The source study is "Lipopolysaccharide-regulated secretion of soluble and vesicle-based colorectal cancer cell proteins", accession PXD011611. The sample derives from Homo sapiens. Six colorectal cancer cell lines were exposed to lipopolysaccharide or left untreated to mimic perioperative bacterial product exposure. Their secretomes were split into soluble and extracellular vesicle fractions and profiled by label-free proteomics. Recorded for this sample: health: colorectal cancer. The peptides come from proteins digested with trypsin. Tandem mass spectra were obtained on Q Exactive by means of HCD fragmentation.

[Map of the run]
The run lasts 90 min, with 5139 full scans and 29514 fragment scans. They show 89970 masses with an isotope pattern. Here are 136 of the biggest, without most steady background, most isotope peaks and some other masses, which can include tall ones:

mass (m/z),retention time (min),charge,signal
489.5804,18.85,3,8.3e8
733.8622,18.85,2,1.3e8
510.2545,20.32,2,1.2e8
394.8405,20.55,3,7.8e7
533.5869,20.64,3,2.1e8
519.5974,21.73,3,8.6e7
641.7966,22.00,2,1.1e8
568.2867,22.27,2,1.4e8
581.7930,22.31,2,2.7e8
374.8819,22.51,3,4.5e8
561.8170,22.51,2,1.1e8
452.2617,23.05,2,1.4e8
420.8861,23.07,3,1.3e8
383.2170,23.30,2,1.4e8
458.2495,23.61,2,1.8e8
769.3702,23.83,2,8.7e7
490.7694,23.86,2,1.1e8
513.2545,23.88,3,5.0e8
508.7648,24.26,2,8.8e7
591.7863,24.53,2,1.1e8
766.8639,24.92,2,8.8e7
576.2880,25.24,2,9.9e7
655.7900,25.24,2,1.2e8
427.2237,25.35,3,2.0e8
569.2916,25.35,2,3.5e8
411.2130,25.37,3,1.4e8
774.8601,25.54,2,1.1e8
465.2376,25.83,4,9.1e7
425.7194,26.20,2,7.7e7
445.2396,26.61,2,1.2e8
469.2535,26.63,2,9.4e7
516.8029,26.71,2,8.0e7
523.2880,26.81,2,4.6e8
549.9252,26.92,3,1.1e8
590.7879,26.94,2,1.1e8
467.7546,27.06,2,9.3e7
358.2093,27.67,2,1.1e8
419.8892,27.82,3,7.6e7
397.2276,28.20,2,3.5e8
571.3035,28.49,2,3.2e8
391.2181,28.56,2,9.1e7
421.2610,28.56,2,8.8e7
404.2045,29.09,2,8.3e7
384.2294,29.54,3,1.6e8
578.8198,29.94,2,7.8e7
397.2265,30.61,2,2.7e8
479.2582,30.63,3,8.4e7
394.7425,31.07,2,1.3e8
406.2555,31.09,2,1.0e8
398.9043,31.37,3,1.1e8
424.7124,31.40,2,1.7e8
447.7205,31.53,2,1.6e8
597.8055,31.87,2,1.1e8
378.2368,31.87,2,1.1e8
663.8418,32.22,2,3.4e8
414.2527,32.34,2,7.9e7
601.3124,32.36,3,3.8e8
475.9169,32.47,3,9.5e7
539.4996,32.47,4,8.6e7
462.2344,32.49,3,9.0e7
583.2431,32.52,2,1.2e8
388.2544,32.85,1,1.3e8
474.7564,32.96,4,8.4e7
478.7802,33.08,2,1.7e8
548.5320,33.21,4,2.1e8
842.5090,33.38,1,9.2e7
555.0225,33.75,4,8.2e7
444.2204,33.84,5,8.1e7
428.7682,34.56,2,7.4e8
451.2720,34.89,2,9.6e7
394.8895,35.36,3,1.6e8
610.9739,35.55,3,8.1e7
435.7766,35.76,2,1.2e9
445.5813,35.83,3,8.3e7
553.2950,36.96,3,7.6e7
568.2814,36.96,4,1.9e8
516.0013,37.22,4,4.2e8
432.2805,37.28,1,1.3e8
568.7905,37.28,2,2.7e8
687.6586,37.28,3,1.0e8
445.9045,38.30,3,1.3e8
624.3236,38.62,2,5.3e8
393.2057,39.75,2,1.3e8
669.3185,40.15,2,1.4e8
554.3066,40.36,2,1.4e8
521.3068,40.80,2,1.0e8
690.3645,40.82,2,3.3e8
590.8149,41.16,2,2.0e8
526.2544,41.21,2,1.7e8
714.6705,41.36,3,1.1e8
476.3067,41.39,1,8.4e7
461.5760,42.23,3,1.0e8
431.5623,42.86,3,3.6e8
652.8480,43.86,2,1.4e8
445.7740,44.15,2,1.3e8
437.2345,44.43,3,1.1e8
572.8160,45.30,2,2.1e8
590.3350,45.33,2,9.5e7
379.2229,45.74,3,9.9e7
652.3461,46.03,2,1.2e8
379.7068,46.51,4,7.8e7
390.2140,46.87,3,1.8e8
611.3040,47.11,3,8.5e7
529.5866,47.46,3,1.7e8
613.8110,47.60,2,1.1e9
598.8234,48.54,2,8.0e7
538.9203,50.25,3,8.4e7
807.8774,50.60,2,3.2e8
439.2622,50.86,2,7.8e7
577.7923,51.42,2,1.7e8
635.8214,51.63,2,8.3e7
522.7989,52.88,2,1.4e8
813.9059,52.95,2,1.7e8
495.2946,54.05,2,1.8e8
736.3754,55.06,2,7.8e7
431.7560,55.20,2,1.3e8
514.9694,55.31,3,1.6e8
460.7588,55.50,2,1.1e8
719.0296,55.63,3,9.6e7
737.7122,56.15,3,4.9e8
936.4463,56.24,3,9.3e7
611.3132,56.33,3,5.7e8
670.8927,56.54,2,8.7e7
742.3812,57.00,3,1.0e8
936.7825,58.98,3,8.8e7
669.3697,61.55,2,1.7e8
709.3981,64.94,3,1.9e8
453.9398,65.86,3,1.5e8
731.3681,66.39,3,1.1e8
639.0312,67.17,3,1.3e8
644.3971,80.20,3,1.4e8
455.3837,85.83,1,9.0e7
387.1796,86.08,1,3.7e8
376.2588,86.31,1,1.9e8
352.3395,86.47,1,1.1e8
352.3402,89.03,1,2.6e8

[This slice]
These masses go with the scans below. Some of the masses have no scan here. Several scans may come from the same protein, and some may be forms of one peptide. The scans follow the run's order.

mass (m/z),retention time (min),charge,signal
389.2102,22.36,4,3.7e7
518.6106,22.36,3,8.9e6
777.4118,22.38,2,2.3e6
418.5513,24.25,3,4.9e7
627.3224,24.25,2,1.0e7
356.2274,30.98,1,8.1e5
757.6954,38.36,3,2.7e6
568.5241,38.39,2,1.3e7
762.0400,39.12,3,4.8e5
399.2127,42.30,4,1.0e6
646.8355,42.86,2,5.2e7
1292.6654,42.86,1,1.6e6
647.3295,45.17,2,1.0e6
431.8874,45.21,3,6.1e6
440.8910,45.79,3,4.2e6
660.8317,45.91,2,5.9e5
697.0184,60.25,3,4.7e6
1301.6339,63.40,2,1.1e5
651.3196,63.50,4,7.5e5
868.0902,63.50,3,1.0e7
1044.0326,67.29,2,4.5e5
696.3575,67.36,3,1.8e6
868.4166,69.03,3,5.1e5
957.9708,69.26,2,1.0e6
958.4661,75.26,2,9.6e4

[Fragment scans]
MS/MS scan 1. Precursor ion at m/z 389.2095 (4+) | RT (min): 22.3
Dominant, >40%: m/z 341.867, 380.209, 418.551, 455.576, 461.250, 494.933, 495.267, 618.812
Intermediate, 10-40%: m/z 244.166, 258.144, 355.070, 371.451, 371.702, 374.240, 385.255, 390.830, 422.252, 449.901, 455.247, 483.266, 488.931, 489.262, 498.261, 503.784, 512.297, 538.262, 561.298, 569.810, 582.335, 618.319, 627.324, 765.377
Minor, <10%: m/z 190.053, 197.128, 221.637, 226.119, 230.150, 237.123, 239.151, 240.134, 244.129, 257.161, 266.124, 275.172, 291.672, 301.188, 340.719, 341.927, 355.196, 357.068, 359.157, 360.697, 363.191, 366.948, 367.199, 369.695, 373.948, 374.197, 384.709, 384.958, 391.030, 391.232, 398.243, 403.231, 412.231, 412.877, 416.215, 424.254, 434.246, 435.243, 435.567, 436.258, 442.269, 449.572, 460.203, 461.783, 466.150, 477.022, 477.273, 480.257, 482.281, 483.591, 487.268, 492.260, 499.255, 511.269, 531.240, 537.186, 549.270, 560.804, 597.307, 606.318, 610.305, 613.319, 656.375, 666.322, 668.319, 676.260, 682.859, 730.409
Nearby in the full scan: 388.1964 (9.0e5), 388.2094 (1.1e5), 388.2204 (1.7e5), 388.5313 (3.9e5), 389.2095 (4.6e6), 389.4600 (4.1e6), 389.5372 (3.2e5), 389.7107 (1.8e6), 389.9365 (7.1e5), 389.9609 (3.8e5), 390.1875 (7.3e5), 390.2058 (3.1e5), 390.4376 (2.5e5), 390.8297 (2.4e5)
Candidates, best first:
1. ATKDDYYRRPLR [0.98]
From: Cystatin-SN (CST1, P01037)
Assigned peaks: [(385.255, "y3+"), (512.297, "y7++"), (341.867, "y7+++"), (569.810, "y8++"), (380.209, "y8+++"), (627.324, "y9++"), (418.551, "y9+++"), (461.250, "y10+++"), (494.933, "y11+++"), (371.451, "y11++++"), (301.188, "b3+"), (416.215, "b4+"), (531.240, "b5+"), (266.124, "b5++"), (340.719, "y5-NH3++"), (422.252, "y6-NH3++"), (503.784, "y7-NH3++"), (560.804, "y8-H2O++"), (561.298, "y8-NH3++"), (618.319, "y9-H2O++"), (618.812, "y9-NH3++"), (682.859, "y10-NH3++"), (384.709, "precursor-H2O++++"), (384.958, "precursor-NH3++++"), (230.150, "int TK"), (244.129, "int KD"), (359.157, "int KDD"), (460.203, "int TKDD"), (371.702, "y11++++ isotope"), (495.267, "y11+++ isotope")]

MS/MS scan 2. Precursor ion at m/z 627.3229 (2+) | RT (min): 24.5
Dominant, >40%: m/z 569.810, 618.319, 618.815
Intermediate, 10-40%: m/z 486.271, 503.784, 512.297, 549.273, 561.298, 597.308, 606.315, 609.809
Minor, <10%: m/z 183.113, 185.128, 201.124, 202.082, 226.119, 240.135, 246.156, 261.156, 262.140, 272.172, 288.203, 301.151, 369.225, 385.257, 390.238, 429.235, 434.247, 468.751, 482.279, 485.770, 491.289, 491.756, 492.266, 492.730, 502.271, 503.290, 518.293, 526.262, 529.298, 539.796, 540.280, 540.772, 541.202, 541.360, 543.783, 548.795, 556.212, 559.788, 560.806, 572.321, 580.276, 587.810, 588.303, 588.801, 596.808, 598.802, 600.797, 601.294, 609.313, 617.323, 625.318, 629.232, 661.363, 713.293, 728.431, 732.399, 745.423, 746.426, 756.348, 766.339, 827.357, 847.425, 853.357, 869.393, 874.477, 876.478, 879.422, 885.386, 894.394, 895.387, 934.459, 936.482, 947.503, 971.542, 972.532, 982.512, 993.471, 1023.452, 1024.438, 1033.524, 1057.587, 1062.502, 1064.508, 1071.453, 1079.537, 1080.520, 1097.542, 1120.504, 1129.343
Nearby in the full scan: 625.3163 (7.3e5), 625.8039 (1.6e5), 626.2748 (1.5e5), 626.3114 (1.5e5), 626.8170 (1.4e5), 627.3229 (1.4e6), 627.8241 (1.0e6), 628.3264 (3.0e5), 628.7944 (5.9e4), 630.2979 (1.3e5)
Compared with scan 1, this peptide measures about 300.18 Da lighter. The peaks in common include scan 1's y3+, y7++ and y8++.
Candidates, best first:
1. DDYYRRPLR [0.98]
From: Cystatin-SN (CST1, P01037)
Assigned peaks: [(288.203, "y2+"), (385.257, "y3+"), (541.360, "y4+"), (512.297, "y7++"), (569.810, "y8++"), (713.293, "b5+"), (869.393, "b6+"), (1079.537, "b8+"), (503.784, "y7-NH3++"), (560.806, "y8-H2O++"), (561.298, "y8-NH3++"), (1062.502, "b8-NH3+"), (618.319, "precursor-H2O++"), (618.815, "precursor-NH3++")]

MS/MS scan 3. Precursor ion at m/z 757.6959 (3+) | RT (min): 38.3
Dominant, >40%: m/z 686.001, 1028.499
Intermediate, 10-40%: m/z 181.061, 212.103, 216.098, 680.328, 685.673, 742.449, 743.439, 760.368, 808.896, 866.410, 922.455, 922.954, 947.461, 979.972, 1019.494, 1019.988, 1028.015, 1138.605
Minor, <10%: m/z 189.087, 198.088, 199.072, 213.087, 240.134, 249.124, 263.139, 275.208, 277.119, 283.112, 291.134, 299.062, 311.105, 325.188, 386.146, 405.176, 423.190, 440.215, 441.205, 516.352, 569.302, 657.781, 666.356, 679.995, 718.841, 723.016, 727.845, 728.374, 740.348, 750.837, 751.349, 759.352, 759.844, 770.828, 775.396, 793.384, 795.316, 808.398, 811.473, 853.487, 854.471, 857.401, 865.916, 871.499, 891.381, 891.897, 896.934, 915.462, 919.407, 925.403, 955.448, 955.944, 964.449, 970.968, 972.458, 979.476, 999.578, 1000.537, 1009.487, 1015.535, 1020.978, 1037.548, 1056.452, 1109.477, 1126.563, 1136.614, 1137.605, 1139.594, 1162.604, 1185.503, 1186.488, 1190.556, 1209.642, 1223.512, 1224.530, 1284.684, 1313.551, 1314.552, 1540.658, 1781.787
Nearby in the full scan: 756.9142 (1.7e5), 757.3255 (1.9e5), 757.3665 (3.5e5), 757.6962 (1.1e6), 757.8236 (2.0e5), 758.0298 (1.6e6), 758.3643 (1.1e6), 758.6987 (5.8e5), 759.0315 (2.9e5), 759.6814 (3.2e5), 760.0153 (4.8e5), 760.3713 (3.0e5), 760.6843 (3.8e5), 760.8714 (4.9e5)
Candidates, best first:
1. SQPNLDTC[Carbamidomethyl]AFHEQ[Deamidated]PELQKK [0.85]
2. SQPNLDTC[Carbamidomethyl]AFHEQPELQ[Deamidated]KK [0.05]
The doubt is over which residue is modified.
From: Cystatin-SN (CST1, P01037) (or a close relative)
Assigned peaks for the first candidate: [(275.208, "y2+"), (516.352, "y4+"), (742.449, "y6+"), (871.499, "y7+"), (1000.537, "y8+"), (1137.605, "y9+"), (569.302, "y9++"), (808.896, "y13++"), (866.410, "y14++"), (922.954, "y15++"), (979.972, "y16++"), (1028.499, "y17++"), (686.001, "y17+++"), (216.098, "b2+"), (853.487, "y7-H2O+"), (854.471, "y7-NH3+"), (857.401, "y14-H2O++"), (970.968, "y16-H2O++"), (1019.494, "y17-H2O++"), (1019.988, "y17-NH3++"), (198.088, "b2-H2O+"), (199.072, "b2-NH3+"), (325.188, "int PNL"), (440.215, "int PNLD"), (1138.605, "y9+ isotope")]

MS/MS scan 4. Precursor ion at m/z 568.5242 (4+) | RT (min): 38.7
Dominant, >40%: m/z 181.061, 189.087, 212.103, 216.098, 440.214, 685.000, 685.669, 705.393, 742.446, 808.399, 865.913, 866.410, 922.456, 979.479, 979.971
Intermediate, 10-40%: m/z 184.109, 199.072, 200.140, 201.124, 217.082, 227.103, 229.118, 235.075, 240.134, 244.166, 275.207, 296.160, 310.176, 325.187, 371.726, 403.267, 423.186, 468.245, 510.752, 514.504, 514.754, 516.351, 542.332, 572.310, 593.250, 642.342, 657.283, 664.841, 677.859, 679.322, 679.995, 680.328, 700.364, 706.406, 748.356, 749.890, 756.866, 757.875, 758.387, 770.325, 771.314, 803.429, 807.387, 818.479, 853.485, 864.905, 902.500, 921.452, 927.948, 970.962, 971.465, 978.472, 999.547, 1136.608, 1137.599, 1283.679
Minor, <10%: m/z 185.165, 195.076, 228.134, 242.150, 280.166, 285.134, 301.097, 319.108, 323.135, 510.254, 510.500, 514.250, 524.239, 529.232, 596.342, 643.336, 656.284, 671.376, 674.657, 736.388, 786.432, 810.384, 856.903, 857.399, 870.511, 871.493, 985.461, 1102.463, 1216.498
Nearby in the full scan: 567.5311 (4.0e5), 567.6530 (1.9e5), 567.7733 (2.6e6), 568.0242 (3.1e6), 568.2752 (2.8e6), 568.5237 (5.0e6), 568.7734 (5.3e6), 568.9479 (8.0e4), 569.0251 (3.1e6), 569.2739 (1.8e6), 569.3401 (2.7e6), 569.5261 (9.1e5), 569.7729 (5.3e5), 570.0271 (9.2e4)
Same neutral mass as scan 3, at another charge and at about the same time. A modification may sit on another residue here, which would move the fragments between the two sites. Shared peaks include scan 3's b2+, y2+, y4+, y6+ and y16++.
Candidates, best first:
1. SQPN[Deamidated]LDTC[Carbamidomethyl]AFHEQPELQKK [0.55]
2. SQ[Deamidated]PNLDTC[Carbamidomethyl]AFHEQPELQKK [0.40]
The doubt is over which residue is modified.
From: Cystatin-SN (CST1, P01037) (or a close relative)
Assigned peaks for the first candidate: [(275.207, "y2+"), (403.267, "y3+"), (516.351, "y4+"), (742.446, "y6+"), (371.726, "y6++"), (870.511, "y7+"), (999.547, "y8+"), (1136.608, "y9+"), (1283.679, "y10+"), (642.342, "y10++"), (677.859, "y11++"), (757.875, "y12++"), (808.399, "y13++"), (865.913, "y14++"), (922.456, "y15++"), (979.971, "y16++"), (514.754, "y17++++"), (216.098, "b2+"), (656.284, "b6+"), (853.485, "y7-NH3+"), (856.903, "y14-H2O++"), (857.399, "y14-NH3++"), (970.962, "y16-H2O++"), (199.072, "b2-NH3+"), (524.239, "b5-NH3+"), (468.245, "int QPEL"), (596.342, "int PELQK"), (866.410, "y14++ isotope"), (971.465, "y16-H2O++ isotope")]

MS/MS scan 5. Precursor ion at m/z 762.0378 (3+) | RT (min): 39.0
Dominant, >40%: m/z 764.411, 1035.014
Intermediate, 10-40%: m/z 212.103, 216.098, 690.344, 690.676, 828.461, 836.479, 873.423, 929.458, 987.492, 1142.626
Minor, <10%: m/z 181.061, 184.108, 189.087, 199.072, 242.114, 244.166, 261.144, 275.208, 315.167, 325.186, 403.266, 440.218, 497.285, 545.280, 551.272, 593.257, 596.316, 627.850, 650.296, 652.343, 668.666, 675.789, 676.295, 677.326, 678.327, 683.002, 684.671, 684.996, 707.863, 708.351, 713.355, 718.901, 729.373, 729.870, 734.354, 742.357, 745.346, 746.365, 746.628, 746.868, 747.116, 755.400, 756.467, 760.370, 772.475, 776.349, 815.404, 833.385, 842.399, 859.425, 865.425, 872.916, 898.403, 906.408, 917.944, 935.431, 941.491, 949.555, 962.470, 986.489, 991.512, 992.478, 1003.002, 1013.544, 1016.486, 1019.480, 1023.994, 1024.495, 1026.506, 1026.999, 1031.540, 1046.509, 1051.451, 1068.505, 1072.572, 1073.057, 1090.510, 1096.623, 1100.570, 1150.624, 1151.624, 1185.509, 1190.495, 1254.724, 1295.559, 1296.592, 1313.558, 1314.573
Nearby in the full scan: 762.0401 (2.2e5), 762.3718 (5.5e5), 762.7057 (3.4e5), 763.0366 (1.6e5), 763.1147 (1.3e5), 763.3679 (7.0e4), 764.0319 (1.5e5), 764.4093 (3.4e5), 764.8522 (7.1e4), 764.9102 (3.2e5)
Compared with scan 3, this peptide measures about 13.03 Da heavier. Shared peaks include scan 3's b2+ and y2+. Moved by the same mass, divided by the ion's charge: scan 3's y8+ to 1013.544, y9+ to 1150.624, y13++ to 815.404, y14++ to 872.916, y15++ to 929.458.
Candidates, best first:
1. SQPNLDTC[Carbamidomethyl]AFHEQPE[Methyl]LQKK [0.85]
2. anything else [0.15]
From: Cystatin-SN (CST1, P01037) (or a close relative)
Assigned peaks: [(275.208, "y2+"), (403.266, "y3+"), (756.467, "y6+"), (1013.544, "y8+"), (1150.624, "y9+"), (815.404, "y13++"), (872.916, "y14++"), (929.458, "y15++"), (986.489, "y16++"), (1035.014, "y17++"), (690.344, "y17+++"), (216.098, "b2+"), (1026.506, "y17-NH3++"), (1090.510, "y18-NH3++"), (199.072, "b2-NH3+"), (690.676, "y17+++ isotope"), (873.423, "y14++ isotope"), (1026.999, "y17-NH3++ isotope")]

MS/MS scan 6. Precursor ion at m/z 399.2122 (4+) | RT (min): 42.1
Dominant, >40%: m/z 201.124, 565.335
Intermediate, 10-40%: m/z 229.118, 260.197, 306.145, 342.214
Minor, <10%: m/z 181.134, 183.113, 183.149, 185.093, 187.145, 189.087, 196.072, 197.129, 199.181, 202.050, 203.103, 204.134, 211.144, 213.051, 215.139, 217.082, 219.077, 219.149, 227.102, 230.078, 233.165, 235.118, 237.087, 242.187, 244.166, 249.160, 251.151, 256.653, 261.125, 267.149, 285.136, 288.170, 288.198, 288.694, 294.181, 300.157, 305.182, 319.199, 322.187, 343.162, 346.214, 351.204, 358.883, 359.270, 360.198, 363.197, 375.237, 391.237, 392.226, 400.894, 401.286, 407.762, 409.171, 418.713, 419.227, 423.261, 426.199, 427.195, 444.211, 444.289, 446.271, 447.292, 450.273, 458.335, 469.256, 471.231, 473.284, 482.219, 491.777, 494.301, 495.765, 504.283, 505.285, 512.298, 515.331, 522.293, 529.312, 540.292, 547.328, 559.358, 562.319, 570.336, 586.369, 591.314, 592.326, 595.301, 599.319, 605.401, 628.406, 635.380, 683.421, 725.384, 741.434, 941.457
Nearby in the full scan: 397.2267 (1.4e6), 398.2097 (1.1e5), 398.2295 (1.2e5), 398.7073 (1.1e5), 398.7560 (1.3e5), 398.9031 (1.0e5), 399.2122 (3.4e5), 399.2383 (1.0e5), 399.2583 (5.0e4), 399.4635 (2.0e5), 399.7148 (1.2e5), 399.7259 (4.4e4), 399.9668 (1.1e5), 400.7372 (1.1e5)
Candidates, best first:
1. ALHFAISEYN[Deamidated]KATK [0.90]
From: Cystatin-SN (CST1, P01037)
Assigned peaks: [(319.199, "y3+"), (447.292, "y4+"), (562.319, "y5+"), (725.384, "y6+"), (363.197, "y6++"), (941.457, "y8+"), (471.231, "y8++"), (322.187, "b3+"), (469.256, "b4+"), (540.292, "b5+"), (418.713, "y7-H2O++"), (512.298, "a5+")]

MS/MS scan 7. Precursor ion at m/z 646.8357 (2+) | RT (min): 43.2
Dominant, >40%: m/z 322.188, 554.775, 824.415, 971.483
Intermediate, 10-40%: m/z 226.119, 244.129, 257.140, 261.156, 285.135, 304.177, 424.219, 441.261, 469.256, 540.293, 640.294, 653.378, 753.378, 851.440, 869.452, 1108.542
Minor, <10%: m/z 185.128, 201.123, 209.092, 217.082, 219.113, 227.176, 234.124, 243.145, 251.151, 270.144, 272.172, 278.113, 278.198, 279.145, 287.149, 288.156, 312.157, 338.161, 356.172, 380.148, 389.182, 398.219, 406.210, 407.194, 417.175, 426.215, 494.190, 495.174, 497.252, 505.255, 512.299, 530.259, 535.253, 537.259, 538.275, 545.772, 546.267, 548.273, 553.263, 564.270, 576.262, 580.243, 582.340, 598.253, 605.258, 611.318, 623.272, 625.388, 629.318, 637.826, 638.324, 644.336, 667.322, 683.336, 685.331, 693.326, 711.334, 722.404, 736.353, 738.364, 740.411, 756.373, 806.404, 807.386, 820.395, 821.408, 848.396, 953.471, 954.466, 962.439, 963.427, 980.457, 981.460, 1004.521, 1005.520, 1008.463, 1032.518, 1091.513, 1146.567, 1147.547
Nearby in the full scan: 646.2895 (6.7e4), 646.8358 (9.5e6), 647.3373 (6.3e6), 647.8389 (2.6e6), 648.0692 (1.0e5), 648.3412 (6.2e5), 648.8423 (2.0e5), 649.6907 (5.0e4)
Against scan 6, this peptide measures about 301.16 Da lighter. Recurring here: that scan's b3+, b4+ and b5+. Shifted by that mass: that scan's y5+ to 261.156 (y2+ here), y6+ to 424.219 (y3+ here), y8+ to 640.294 (y5+ here).
Candidates, best first:
1. ALHFAISEYNK [0.99]
From: Cystatin-SN (CST1, P01037) (or a close relative)
Assigned peaks: [(261.156, "y2+"), (424.219, "y3+"), (553.263, "y4+"), (640.294, "y5+"), (753.378, "y6+"), (824.415, "y7+"), (971.483, "y8+"), (1108.542, "y9+"), (554.775, "y9++"), (611.318, "y10++"), (185.128, "b2+"), (322.188, "b3+"), (469.256, "b4+"), (540.293, "b5+"), (653.378, "b6+"), (740.411, "b7+"), (869.452, "b8+"), (1032.518, "b9+"), (1146.567, "b10+"), (243.145, "y2-H2O+"), (244.129, "y2-NH3+"), (406.210, "y3-H2O+"), (407.194, "y3-NH3+"), (535.253, "y4-H2O+"), (623.272, "y5-NH3+"), (736.353, "y6-NH3+"), (806.404, "y7-H2O+"), (807.386, "y7-NH3+"), (953.471, "y8-H2O+"), (954.466, "y8-NH3+"), (1091.513, "y9-NH3+"), (545.772, "y9-H2O++"), (546.267, "y9-NH3++"), (304.177, "b3-H2O+"), (722.404, "b7-H2O+"), (851.440, "b8-H2O+"), (441.261, "a4+"), (512.299, "a5+"), (1004.521, "a9+"), (637.826, "precursor-H2O++"), (638.324, "precursor-NH3++"), (201.123, "int IS"), (217.082, "int SE"), (219.113, "int FA"), (251.151, "int LH"), (257.140, "int HF-CO"), (278.113, "int YN"), (285.135, "int HF"), (356.172, "int HFA"), (380.148, "int SEY"), (398.219, "int LHF"), (494.190, "int SEYN"), (1005.520, "a9+ isotope")]

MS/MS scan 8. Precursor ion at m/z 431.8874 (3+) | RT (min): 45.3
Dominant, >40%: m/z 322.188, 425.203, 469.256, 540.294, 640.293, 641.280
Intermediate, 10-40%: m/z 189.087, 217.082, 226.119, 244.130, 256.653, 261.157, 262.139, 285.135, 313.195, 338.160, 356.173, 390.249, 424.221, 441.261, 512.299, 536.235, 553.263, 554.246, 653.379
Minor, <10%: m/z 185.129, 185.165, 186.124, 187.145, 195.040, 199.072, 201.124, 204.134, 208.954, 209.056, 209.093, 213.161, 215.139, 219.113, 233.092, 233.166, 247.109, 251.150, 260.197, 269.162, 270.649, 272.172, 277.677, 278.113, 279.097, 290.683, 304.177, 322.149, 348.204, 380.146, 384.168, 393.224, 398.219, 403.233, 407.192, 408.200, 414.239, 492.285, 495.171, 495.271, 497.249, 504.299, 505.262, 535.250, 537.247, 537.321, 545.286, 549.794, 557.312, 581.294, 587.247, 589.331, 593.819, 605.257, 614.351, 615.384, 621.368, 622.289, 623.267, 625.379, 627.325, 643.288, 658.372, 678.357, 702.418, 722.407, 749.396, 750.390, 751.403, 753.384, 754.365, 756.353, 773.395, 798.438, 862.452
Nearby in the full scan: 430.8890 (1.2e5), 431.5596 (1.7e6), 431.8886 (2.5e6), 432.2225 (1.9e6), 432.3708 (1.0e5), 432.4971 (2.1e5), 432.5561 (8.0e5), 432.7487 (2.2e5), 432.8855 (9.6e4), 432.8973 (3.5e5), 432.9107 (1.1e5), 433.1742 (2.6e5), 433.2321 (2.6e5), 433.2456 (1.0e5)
Compared with scan 7, the neutral mass is about 0.98 Da heavier. Shared peaks include scan 7's b2+, b3+, b4+, b5+ and b6+. Moved by the same mass: scan 7's y2+ to 262.139, y3+ to 425.203, y4+ to 554.246, y5+ to 641.280, y6+ to 754.365.
Candidates, best first:
1. ALHFAISEYN[Deamidated]K [0.85]
2. anything else [0.15]
From: Cystatin-SN (CST1, P01037) (or a close relative)
Assigned peaks: [(262.139, "y2+"), (425.203, "y3+"), (554.246, "y4+"), (641.280, "y5+"), (754.365, "y6+"), (185.129, "b2+"), (322.188, "b3+"), (469.256, "b4+"), (540.294, "b5+"), (270.649, "b5++"), (653.379, "b6+"), (244.130, "y2-H2O+"), (407.192, "y3-H2O+"), (536.235, "y4-H2O+"), (623.267, "y5-H2O+"), (304.177, "b3-H2O+"), (722.407, "b7-H2O+"), (441.261, "a4+"), (512.299, "a5+"), (625.379, "a6+"), (189.087, "int SE-CO"), (199.072, "int SE-H2O"), (201.124, "int IS"), (217.082, "int SE"), (219.113, "int FA"), (251.150, "int LH"), (279.097, "int YN[Deamidated]"), (285.135, "int HF"), (356.173, "int HFA"), (380.146, "int SEY"), (398.219, "int LHF"), (495.171, "int SEYN[Deamidated]")]

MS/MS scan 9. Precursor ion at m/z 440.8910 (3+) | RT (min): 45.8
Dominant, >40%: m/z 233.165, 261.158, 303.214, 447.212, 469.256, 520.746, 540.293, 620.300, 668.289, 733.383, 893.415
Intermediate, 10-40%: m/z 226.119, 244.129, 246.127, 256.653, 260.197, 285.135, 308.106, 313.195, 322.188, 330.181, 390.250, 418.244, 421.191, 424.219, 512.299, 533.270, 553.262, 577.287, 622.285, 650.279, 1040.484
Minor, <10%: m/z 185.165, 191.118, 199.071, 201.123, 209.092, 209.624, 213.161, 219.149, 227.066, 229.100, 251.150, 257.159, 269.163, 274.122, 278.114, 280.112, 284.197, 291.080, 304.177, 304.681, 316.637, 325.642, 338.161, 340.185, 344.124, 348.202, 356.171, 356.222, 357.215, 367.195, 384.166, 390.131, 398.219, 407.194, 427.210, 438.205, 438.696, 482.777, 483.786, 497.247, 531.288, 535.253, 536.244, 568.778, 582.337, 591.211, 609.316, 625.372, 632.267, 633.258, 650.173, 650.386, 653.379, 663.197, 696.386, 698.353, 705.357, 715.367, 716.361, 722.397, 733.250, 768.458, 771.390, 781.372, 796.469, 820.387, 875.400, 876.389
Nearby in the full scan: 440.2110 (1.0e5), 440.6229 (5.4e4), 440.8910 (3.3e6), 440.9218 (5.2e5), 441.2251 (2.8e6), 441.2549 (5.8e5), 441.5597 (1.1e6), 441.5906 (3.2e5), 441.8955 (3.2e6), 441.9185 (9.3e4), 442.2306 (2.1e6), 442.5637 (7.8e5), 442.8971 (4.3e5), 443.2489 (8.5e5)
Compared with scan 7, the neutral mass is about 27.99 Da heavier. Recurring here: that scan's b3+, b4+, b5+, b6+, y2+, y3+ and y4+. Shifted by that mass, divided by the ion's charge: scan 7's y5+ to 668.289, y6+ to 781.372, y9++ to 568.778.
Candidates, best first:
1. ALHFAIS[Formyl]EYNK [0.90]
From: Cystatin-SN (CST1, P01037) (or a close relative)
Assigned peaks: [(261.158, "y2+"), (424.219, "y3+"), (553.262, "y4+"), (668.289, "y5+"), (781.372, "y6+"), (568.778, "y9++"), (322.188, "b3+"), (469.256, "b4+"), (540.293, "b5+"), (653.379, "b6+"), (244.129, "y2-NH3+"), (407.194, "y3-NH3+"), (535.253, "y4-H2O+"), (650.279, "y5-H2O+"), (325.642, "y5-H2O++"), (304.177, "b3-H2O+"), (512.299, "a5+"), (356.171, "int HFA"), (398.219, "int LHF")]

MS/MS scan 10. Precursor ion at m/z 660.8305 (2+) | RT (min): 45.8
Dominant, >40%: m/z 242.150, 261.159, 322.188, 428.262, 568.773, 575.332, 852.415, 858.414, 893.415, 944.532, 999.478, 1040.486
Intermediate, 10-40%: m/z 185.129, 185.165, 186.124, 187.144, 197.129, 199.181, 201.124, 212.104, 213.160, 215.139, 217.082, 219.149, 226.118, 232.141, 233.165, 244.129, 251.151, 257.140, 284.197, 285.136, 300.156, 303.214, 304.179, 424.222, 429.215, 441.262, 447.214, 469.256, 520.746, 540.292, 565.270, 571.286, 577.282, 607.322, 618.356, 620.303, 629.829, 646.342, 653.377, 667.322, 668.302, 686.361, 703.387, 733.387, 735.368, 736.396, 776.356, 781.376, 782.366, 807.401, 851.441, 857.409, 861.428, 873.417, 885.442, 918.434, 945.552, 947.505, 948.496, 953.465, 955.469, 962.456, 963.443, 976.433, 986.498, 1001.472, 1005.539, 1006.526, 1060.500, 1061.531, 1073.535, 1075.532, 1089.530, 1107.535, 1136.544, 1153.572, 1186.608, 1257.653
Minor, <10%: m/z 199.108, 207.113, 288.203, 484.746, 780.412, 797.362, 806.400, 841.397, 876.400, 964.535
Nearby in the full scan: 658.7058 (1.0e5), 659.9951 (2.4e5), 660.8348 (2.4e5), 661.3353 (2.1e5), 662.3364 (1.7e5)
The same neutral mass as scan 9, in a different charge state and at about the same time. Recurring here: scan 9's b4+, b5+, b6+, y2+, y3+, y5+, y6+ and y9++.
Candidates, best first:
1. ALHFAIS[Formyl]EYNK [0.85]
2. anything else [0.15]
From: Cystatin-SN (CST1, P01037) (or a close relative)
Assigned peaks: [(261.159, "y2+"), (424.222, "y3+"), (668.302, "y5+"), (781.376, "y6+"), (852.415, "y7+"), (999.478, "y8+"), (1136.544, "y9+"), (568.773, "y9++"), (185.129, "b2+"), (322.188, "b3+"), (469.256, "b4+"), (540.292, "b5+"), (653.377, "b6+"), (1060.500, "b9+"), (244.129, "y2-NH3+"), (304.179, "b3-H2O+"), (441.262, "a4+"), (300.156, "int AIS[Formyl]")]

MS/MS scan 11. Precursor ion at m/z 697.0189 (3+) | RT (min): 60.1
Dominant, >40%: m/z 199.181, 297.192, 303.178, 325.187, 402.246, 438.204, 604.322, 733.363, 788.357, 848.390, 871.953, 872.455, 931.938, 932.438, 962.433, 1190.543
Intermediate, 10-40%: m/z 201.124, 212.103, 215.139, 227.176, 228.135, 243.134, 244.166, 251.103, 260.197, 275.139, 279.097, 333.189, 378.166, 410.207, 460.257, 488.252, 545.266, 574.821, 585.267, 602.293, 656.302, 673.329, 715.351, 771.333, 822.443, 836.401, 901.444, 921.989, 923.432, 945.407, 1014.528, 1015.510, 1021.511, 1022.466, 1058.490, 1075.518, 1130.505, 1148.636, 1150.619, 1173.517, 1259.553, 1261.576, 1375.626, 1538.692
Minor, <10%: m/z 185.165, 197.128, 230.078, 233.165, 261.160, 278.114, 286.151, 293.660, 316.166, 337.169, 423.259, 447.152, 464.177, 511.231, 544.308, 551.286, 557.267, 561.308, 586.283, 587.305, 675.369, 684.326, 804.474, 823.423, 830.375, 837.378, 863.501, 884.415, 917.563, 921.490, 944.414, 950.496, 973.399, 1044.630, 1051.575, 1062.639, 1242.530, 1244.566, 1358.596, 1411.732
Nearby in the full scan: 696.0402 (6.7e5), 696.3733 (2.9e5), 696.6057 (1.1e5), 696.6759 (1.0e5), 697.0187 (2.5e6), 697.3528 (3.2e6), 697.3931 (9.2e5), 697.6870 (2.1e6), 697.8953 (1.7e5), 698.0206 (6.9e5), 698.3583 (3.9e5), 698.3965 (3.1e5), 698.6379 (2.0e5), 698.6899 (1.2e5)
Candidates, best first:
1. IIPGGIYNADLNDEW[Oxidation]VQR [0.90]
From: Cystatin-SN (CST1, P01037)
Assigned peaks: [(303.178, "y2+"), (402.246, "y3+"), (604.322, "y4+"), (733.363, "y5+"), (848.390, "y6+"), (962.433, "y7+"), (1075.518, "y8+"), (1190.543, "y9+"), (1261.576, "y10+"), (1375.626, "y11+"), (1538.692, "y12+"), (931.938, "y16++"), (227.176, "b2+"), (1014.528, "b10+"), (286.151, "y2-NH3+"), (715.351, "y5-H2O+"), (830.375, "y6-H2O+"), (945.407, "y7-NH3+"), (1058.490, "y8-NH3+"), (1173.517, "y9-NH3+"), (1244.566, "y10-NH3+"), (1358.596, "y11-NH3+"), (923.432, "y16-NH3++"), (199.181, "a2+"), (212.103, "int PGG"), (228.135, "int GGI"), (325.187, "int IPGG"), (447.152, "int DEW[Oxidation]"), (464.177, "int YNAD"), (488.252, "int PGGIY"), (602.293, "int PGGIYN"), (932.438, "y16++ isotope")]

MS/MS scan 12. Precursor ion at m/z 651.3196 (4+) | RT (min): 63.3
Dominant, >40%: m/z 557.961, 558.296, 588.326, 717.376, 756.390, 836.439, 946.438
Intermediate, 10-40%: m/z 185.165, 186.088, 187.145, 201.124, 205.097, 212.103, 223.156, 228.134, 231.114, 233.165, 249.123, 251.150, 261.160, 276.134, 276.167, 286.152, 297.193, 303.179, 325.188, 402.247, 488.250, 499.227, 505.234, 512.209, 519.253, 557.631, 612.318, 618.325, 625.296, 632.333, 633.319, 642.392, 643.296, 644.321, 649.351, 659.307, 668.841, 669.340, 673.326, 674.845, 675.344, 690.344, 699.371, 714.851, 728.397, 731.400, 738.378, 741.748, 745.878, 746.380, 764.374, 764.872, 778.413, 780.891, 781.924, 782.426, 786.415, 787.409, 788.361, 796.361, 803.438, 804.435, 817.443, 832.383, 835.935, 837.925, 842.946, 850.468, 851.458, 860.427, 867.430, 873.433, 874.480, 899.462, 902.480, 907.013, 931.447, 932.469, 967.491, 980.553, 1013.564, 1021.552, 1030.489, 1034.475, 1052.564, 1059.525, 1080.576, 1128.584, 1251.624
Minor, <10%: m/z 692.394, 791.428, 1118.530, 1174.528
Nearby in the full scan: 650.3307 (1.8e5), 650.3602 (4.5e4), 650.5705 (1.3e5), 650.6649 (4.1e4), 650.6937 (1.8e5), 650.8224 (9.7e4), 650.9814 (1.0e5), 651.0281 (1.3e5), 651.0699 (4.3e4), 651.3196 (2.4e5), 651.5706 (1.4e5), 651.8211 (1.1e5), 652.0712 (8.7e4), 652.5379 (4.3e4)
Candidates, best first:
1. EEDRIIPGGIYNADLNDEWVQR [0.99]
From: Cystatin-SN (CST1, P01037)
Assigned peaks: [(303.179, "y2+"), (402.247, "y3+"), (588.326, "y4+"), (717.376, "y5+"), (832.383, "y6+"), (946.438, "y7+"), (1059.525, "y8+"), (1174.528, "y9+"), (643.296, "b5+"), (756.390, "b6+"), (967.491, "b9+"), (1080.576, "b10+"), (714.851, "b13++"), (286.152, "y2-NH3+"), (699.371, "y5-H2O+"), (512.209, "b4-H2O+"), (625.296, "b5-H2O+"), (738.378, "b6-H2O+"), (728.397, "a6+"), (212.103, "int PGG"), (228.134, "int GGI"), (325.188, "int IPGG"), (488.250, "int PGGIY")]

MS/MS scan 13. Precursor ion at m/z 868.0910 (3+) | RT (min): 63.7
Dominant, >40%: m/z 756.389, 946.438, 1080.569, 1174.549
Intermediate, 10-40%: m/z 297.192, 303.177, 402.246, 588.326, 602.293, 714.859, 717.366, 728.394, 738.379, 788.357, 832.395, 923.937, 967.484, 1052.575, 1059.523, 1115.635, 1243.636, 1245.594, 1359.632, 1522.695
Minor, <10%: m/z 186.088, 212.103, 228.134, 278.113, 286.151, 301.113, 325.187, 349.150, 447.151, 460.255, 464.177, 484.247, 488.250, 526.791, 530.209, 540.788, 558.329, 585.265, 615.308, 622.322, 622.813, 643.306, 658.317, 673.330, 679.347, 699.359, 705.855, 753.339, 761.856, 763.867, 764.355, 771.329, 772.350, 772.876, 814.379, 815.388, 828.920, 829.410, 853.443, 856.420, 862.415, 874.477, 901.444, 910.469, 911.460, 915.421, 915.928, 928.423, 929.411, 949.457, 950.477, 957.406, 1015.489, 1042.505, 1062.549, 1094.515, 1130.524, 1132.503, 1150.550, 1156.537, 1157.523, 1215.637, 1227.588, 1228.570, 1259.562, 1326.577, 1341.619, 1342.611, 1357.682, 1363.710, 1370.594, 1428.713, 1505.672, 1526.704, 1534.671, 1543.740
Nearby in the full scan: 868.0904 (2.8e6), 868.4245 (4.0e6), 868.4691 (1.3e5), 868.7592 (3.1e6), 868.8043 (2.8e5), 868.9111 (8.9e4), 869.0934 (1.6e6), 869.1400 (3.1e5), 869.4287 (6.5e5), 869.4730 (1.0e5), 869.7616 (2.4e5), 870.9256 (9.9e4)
Same neutral mass as scan 12, in a different charge state and at about the same time. Recurring here: that scan's y2+, y3+, y4+, y5+, y6+, y7+, y8+ and y9+.
Candidates, best first:
1. EEDRIIPGGIYNADLNDEWVQR [0.99]
From: Cystatin-SN (CST1, P01037)
Assigned peaks: [(303.177, "y2+"), (402.246, "y3+"), (588.326, "y4+"), (717.366, "y5+"), (832.395, "y6+"), (946.438, "y7+"), (1059.523, "y8+"), (1174.549, "y9+"), (1245.594, "y10+"), (1359.632, "y11+"), (1522.695, "y12+"), (761.856, "y12++"), (923.937, "y16++"), (643.306, "b5+"), (756.389, "b6+"), (853.443, "b7+"), (910.469, "b8+"), (967.484, "b9+"), (484.247, "b9++"), (1080.569, "b10+"), (540.788, "b10++"), (1243.636, "b11+"), (622.322, "b11++"), (1357.682, "b12+"), (679.347, "b12++"), (1428.713, "b13+"), (714.859, "b13++"), (1543.740, "b14+"), (828.920, "b15++"), (1150.550, "b20++"), (286.151, "y2-NH3+"), (699.359, "y5-H2O+"), (814.379, "y6-H2O+"), (928.423, "y7-H2O+"), (929.411, "y7-NH3+"), (1042.505, "y8-NH3+"), (1156.537, "y9-H2O+"), (1157.523, "y9-NH3+"), (1228.570, "y10-NH3+"), (1341.619, "y11-H2O+"), (1342.611, "y11-NH3+"), (1505.672, "y12-NH3+"), (753.339, "y12-NH3++"), (915.421, "y16-NH3++"), (738.379, "b6-H2O+"), (1062.549, "b10-H2O+"), (705.855, "b13-H2O++"), (1526.704, "b14-NH3+"), (763.867, "b14-NH3++"), (615.308, "a5+"), (728.394, "a6+"), (1052.575, "a10+"), (1215.637, "a11+"), (862.415, "precursor-NH3+++"), (186.088, "int NA"), (212.103, "int PGG"), (228.134, "int LN"), (278.113, "int YN"), (301.113, "int NAD"), (325.187, "int IPGG"), (349.150, "int YNA"), (464.177, "int YNAD"), (488.250, "int PGGIY"), (602.293, "int PGGIYN"), (915.928, "y16-NH3++ isotope")]

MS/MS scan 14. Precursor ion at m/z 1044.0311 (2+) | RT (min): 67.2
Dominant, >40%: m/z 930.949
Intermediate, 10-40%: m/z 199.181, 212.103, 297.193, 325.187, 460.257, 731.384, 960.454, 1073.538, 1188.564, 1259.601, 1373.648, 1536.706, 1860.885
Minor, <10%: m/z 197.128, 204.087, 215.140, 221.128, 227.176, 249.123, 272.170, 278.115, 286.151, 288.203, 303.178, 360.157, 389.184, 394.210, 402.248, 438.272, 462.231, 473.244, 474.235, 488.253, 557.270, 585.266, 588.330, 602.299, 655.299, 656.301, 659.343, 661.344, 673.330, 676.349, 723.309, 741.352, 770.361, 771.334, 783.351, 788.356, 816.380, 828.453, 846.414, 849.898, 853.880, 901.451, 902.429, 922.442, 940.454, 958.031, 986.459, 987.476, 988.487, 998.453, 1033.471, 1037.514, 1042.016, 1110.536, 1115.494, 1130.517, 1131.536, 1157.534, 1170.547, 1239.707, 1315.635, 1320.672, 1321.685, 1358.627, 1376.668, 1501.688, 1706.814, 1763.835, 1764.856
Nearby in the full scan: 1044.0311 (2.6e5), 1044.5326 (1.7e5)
Against scan 11, this peptide measures about 1.99 Da lighter. Recurring here: scan 11's b2+, y2+ and y3+. Shifted by that mass: that scan's y5+ to 731.384, y6+ to 846.414, y7+ to 960.454, y8+ to 1073.538, y9+ to 1188.564.
Candidates, best first:
1. IIPGGIYNADLNDE[Methyl]WVQR [0.90]
From: Cystatin-SN (CST1, P01037)
Assigned peaks: [(303.178, "y2+"), (402.248, "y3+"), (588.330, "y4+"), (731.384, "y5+"), (846.414, "y6+"), (960.454, "y7+"), (1073.538, "y8+"), (1188.564, "y9+"), (1259.601, "y10+"), (1373.648, "y11+"), (1536.706, "y12+"), (1706.814, "y14+"), (1763.835, "y15+"), (1860.885, "y16+"), (930.949, "y16++"), (227.176, "b2+"), (438.272, "b5+"), (286.151, "y2-NH3+"), (1170.547, "y9-H2O+"), (922.442, "y16-NH3++"), (199.181, "a2+"), (212.103, "int PGG"), (278.115, "int YN"), (325.187, "int IPGG"), (462.231, "int IYNA"), (488.253, "int PGGIY"), (557.270, "int E[Methyl]WVQ")]

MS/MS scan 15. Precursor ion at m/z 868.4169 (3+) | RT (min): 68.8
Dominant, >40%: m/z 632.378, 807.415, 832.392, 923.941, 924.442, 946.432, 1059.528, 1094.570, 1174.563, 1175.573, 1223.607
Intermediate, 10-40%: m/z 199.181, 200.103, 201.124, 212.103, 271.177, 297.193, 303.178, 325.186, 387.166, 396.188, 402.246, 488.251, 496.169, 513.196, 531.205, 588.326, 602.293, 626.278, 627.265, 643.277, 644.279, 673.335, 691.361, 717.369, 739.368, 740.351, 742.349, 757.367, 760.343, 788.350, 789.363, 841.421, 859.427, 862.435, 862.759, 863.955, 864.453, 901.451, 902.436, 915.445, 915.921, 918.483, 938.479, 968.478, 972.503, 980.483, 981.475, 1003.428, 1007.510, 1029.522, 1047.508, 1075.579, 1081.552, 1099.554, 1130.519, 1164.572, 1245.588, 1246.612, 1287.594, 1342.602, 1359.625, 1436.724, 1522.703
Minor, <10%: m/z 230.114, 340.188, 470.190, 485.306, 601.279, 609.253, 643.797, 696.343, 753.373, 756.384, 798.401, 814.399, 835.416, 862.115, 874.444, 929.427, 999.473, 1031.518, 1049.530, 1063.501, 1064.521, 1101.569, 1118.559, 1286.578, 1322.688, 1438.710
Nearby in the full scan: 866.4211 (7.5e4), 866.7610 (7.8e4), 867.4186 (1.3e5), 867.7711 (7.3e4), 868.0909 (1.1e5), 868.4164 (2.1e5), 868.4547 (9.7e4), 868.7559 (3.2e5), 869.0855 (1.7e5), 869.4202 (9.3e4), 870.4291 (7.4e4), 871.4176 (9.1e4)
Against scan 13, the neutral mass is about 0.98 Da heavier. Recurring here: that scan's y6+, y7+, y8+, y9+, y10+, y11+, y12+ and y16++. Moved by the same mass: that scan's b5+ to 644.279, b6+ to 757.367, b9+ to 968.478, b10+ to 1081.552.
Candidates, best first:
1. EEDR[Deamidated]IIPGGIYNADLNDEWVQR [0.90]
From: Cystatin-SN (CST1, P01037)
Assigned peaks: [(303.178, "y2+"), (402.246, "y3+"), (588.326, "y4+"), (717.369, "y5+"), (832.392, "y6+"), (946.432, "y7+"), (1059.528, "y8+"), (1174.563, "y9+"), (1245.588, "y10+"), (1359.625, "y11+"), (1522.703, "y12+"), (923.941, "y16++"), (980.483, "y17++"), (531.205, "b4+"), (644.279, "b5+"), (757.367, "b6+"), (968.478, "b9+"), (1081.552, "b10+"), (814.399, "y6-H2O+"), (929.427, "y7-NH3+"), (1342.602, "y11-NH3+"), (1164.572, "y20-NH3++"), (513.196, "b4-H2O+"), (626.278, "b5-H2O+"), (627.265, "b5-NH3+"), (739.368, "b6-H2O+"), (740.351, "b6-NH3+"), (1064.521, "b10-NH3+"), (999.473, "b18-H2O++"), (212.103, "int PGG"), (325.186, "int IPGG"), (488.251, "int PGGIY"), (602.293, "int PGGIYN"), (924.442, "y16++ isotope"), (1175.573, "y9+ isotope")]

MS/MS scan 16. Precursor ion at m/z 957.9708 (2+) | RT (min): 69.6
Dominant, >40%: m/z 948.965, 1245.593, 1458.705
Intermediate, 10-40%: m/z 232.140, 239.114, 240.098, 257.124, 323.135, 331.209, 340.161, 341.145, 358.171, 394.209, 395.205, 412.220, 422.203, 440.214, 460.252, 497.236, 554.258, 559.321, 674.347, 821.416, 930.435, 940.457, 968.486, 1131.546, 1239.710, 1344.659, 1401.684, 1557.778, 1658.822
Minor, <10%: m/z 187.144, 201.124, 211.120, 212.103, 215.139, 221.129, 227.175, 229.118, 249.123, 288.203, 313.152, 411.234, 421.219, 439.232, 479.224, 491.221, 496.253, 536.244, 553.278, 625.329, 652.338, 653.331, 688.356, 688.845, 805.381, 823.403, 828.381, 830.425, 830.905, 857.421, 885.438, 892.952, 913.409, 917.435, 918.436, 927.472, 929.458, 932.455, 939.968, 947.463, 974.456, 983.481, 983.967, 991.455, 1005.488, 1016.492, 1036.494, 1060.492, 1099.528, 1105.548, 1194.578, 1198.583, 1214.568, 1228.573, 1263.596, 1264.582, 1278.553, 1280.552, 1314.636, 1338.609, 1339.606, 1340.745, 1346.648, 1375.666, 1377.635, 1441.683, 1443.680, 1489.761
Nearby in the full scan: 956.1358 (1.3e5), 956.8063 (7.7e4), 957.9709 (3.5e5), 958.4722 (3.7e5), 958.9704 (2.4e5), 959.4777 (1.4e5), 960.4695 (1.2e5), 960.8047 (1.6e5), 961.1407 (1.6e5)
Candidates, best first:
1. QQTVGGVNYFFDVEVGR [0.99]
From: Cystatin-SN (CST1, P01037)
Assigned peaks: [(232.140, "y2+"), (331.209, "y3+"), (460.252, "y4+"), (559.321, "y5+"), (674.347, "y6+"), (821.416, "y7+"), (968.486, "y8+"), (1131.546, "y9+"), (1245.593, "y10+"), (1344.659, "y11+"), (1401.684, "y12+"), (1458.705, "y13+"), (1557.778, "y14+"), (1658.822, "y15+"), (257.124, "b2+"), (358.171, "b3+"), (947.463, "b9+"), (1228.573, "y10-NH3+"), (1441.683, "y13-NH3+"), (885.438, "y16-NH3++"), (239.114, "b2-H2O+"), (240.098, "b2-NH3+"), (340.161, "b3-H2O+"), (341.145, "b3-NH3+"), (439.232, "b4-H2O+"), (440.214, "b4-NH3+"), (496.253, "b5-H2O+"), (497.236, "b5-NH3+"), (553.278, "b6-H2O+"), (554.258, "b6-NH3+"), (652.338, "b7-H2O+"), (653.331, "b7-NH3+"), (929.458, "b9-H2O+"), (930.435, "b9-NH3+"), (1338.609, "b12-H2O+"), (1339.606, "b12-NH3+"), (948.965, "precursor-H2O++"), (201.124, "int TV"), (229.118, "int VE")]

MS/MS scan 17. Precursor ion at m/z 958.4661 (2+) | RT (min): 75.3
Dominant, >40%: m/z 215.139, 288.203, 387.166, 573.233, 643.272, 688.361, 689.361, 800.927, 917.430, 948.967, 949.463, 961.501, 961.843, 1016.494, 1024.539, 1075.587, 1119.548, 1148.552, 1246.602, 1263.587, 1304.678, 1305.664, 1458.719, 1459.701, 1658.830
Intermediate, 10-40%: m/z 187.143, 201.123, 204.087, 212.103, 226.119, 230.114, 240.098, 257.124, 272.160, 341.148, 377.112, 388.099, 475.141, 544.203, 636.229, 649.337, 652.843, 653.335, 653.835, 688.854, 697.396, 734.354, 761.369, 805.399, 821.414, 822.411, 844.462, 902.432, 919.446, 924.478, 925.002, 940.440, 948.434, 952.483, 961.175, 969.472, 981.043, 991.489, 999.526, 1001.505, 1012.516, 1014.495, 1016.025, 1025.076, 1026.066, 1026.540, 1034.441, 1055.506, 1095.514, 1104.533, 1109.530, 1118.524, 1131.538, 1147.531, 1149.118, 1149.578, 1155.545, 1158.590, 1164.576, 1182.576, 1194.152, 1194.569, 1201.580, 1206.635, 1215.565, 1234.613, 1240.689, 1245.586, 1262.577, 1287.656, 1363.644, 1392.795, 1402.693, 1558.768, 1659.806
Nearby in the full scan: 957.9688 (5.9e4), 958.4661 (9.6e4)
Candidates, best first: none found

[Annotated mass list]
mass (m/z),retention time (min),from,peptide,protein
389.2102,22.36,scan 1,ATKDDYYRRPLR,CST1
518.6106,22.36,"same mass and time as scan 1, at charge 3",ATKDDYYRRPLR,CST1
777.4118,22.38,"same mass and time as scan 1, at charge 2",ATKDDYYRRPLR,CST1
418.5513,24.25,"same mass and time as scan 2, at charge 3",DDYYRRPLR,CST1
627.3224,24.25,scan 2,DDYYRRPLR,CST1
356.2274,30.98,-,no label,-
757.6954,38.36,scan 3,SQPNLDTC[Carbamidomethyl]AFHEQ[Deamidated]PELQKK (site uncertain),CST1 (or a close relative)
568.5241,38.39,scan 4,SQPN[Deamidated]LDTC[Carbamidomethyl]AFHEQPELQKK (site uncertain),CST1 (or a close relative)
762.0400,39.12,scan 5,SQPNLDTC[Carbamidomethyl]AFHEQPE[Methyl]LQKK,CST1 (or a close relative)
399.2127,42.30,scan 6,ALHFAISEYN[Deamidated]KATK,CST1
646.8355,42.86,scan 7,ALHFAISEYNK,CST1 (or a close relative)
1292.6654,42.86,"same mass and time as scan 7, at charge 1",ALHFAISEYNK,CST1 (or a close relative)
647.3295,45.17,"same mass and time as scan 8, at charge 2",ALHFAISEYN[Deamidated]K,CST1 (or a close relative)
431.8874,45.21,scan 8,ALHFAISEYN[Deamidated]K,CST1 (or a close relative)
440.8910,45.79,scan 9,ALHFAIS[Formyl]EYNK,CST1 (or a close relative)
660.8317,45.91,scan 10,ALHFAIS[Formyl]EYNK,CST1 (or a close relative)
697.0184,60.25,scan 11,IIPGGIYNADLNDEW[Oxidation]VQR,CST1
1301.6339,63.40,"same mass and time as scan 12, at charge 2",EEDRIIPGGIYNADLNDEWVQR,CST1
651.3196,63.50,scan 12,EEDRIIPGGIYNADLNDEWVQR,CST1
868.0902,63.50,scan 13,EEDRIIPGGIYNADLNDEWVQR,CST1
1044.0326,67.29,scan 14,IIPGGIYNADLNDE[Methyl]WVQR,CST1
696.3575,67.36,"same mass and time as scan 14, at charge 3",IIPGGIYNADLNDE[Methyl]WVQR,CST1
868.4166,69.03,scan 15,EEDR[Deamidated]IIPGGIYNADLNDEWVQR,CST1
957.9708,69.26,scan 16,QQTVGGVNYFFDVEVGR,CST1
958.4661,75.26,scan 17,no label,-

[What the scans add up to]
- Scans 1, 2, 3, 4, 5, 6, 7, 8, 9, 10, 11, 12, 13, 14, 15 and 16: 8 peptides of Cystatin-SN (CST1, P01037). These scans cover residues 25-69, 75-91 and 97-115 of its 141 residues. 2 of the peptides could also come from a close relative.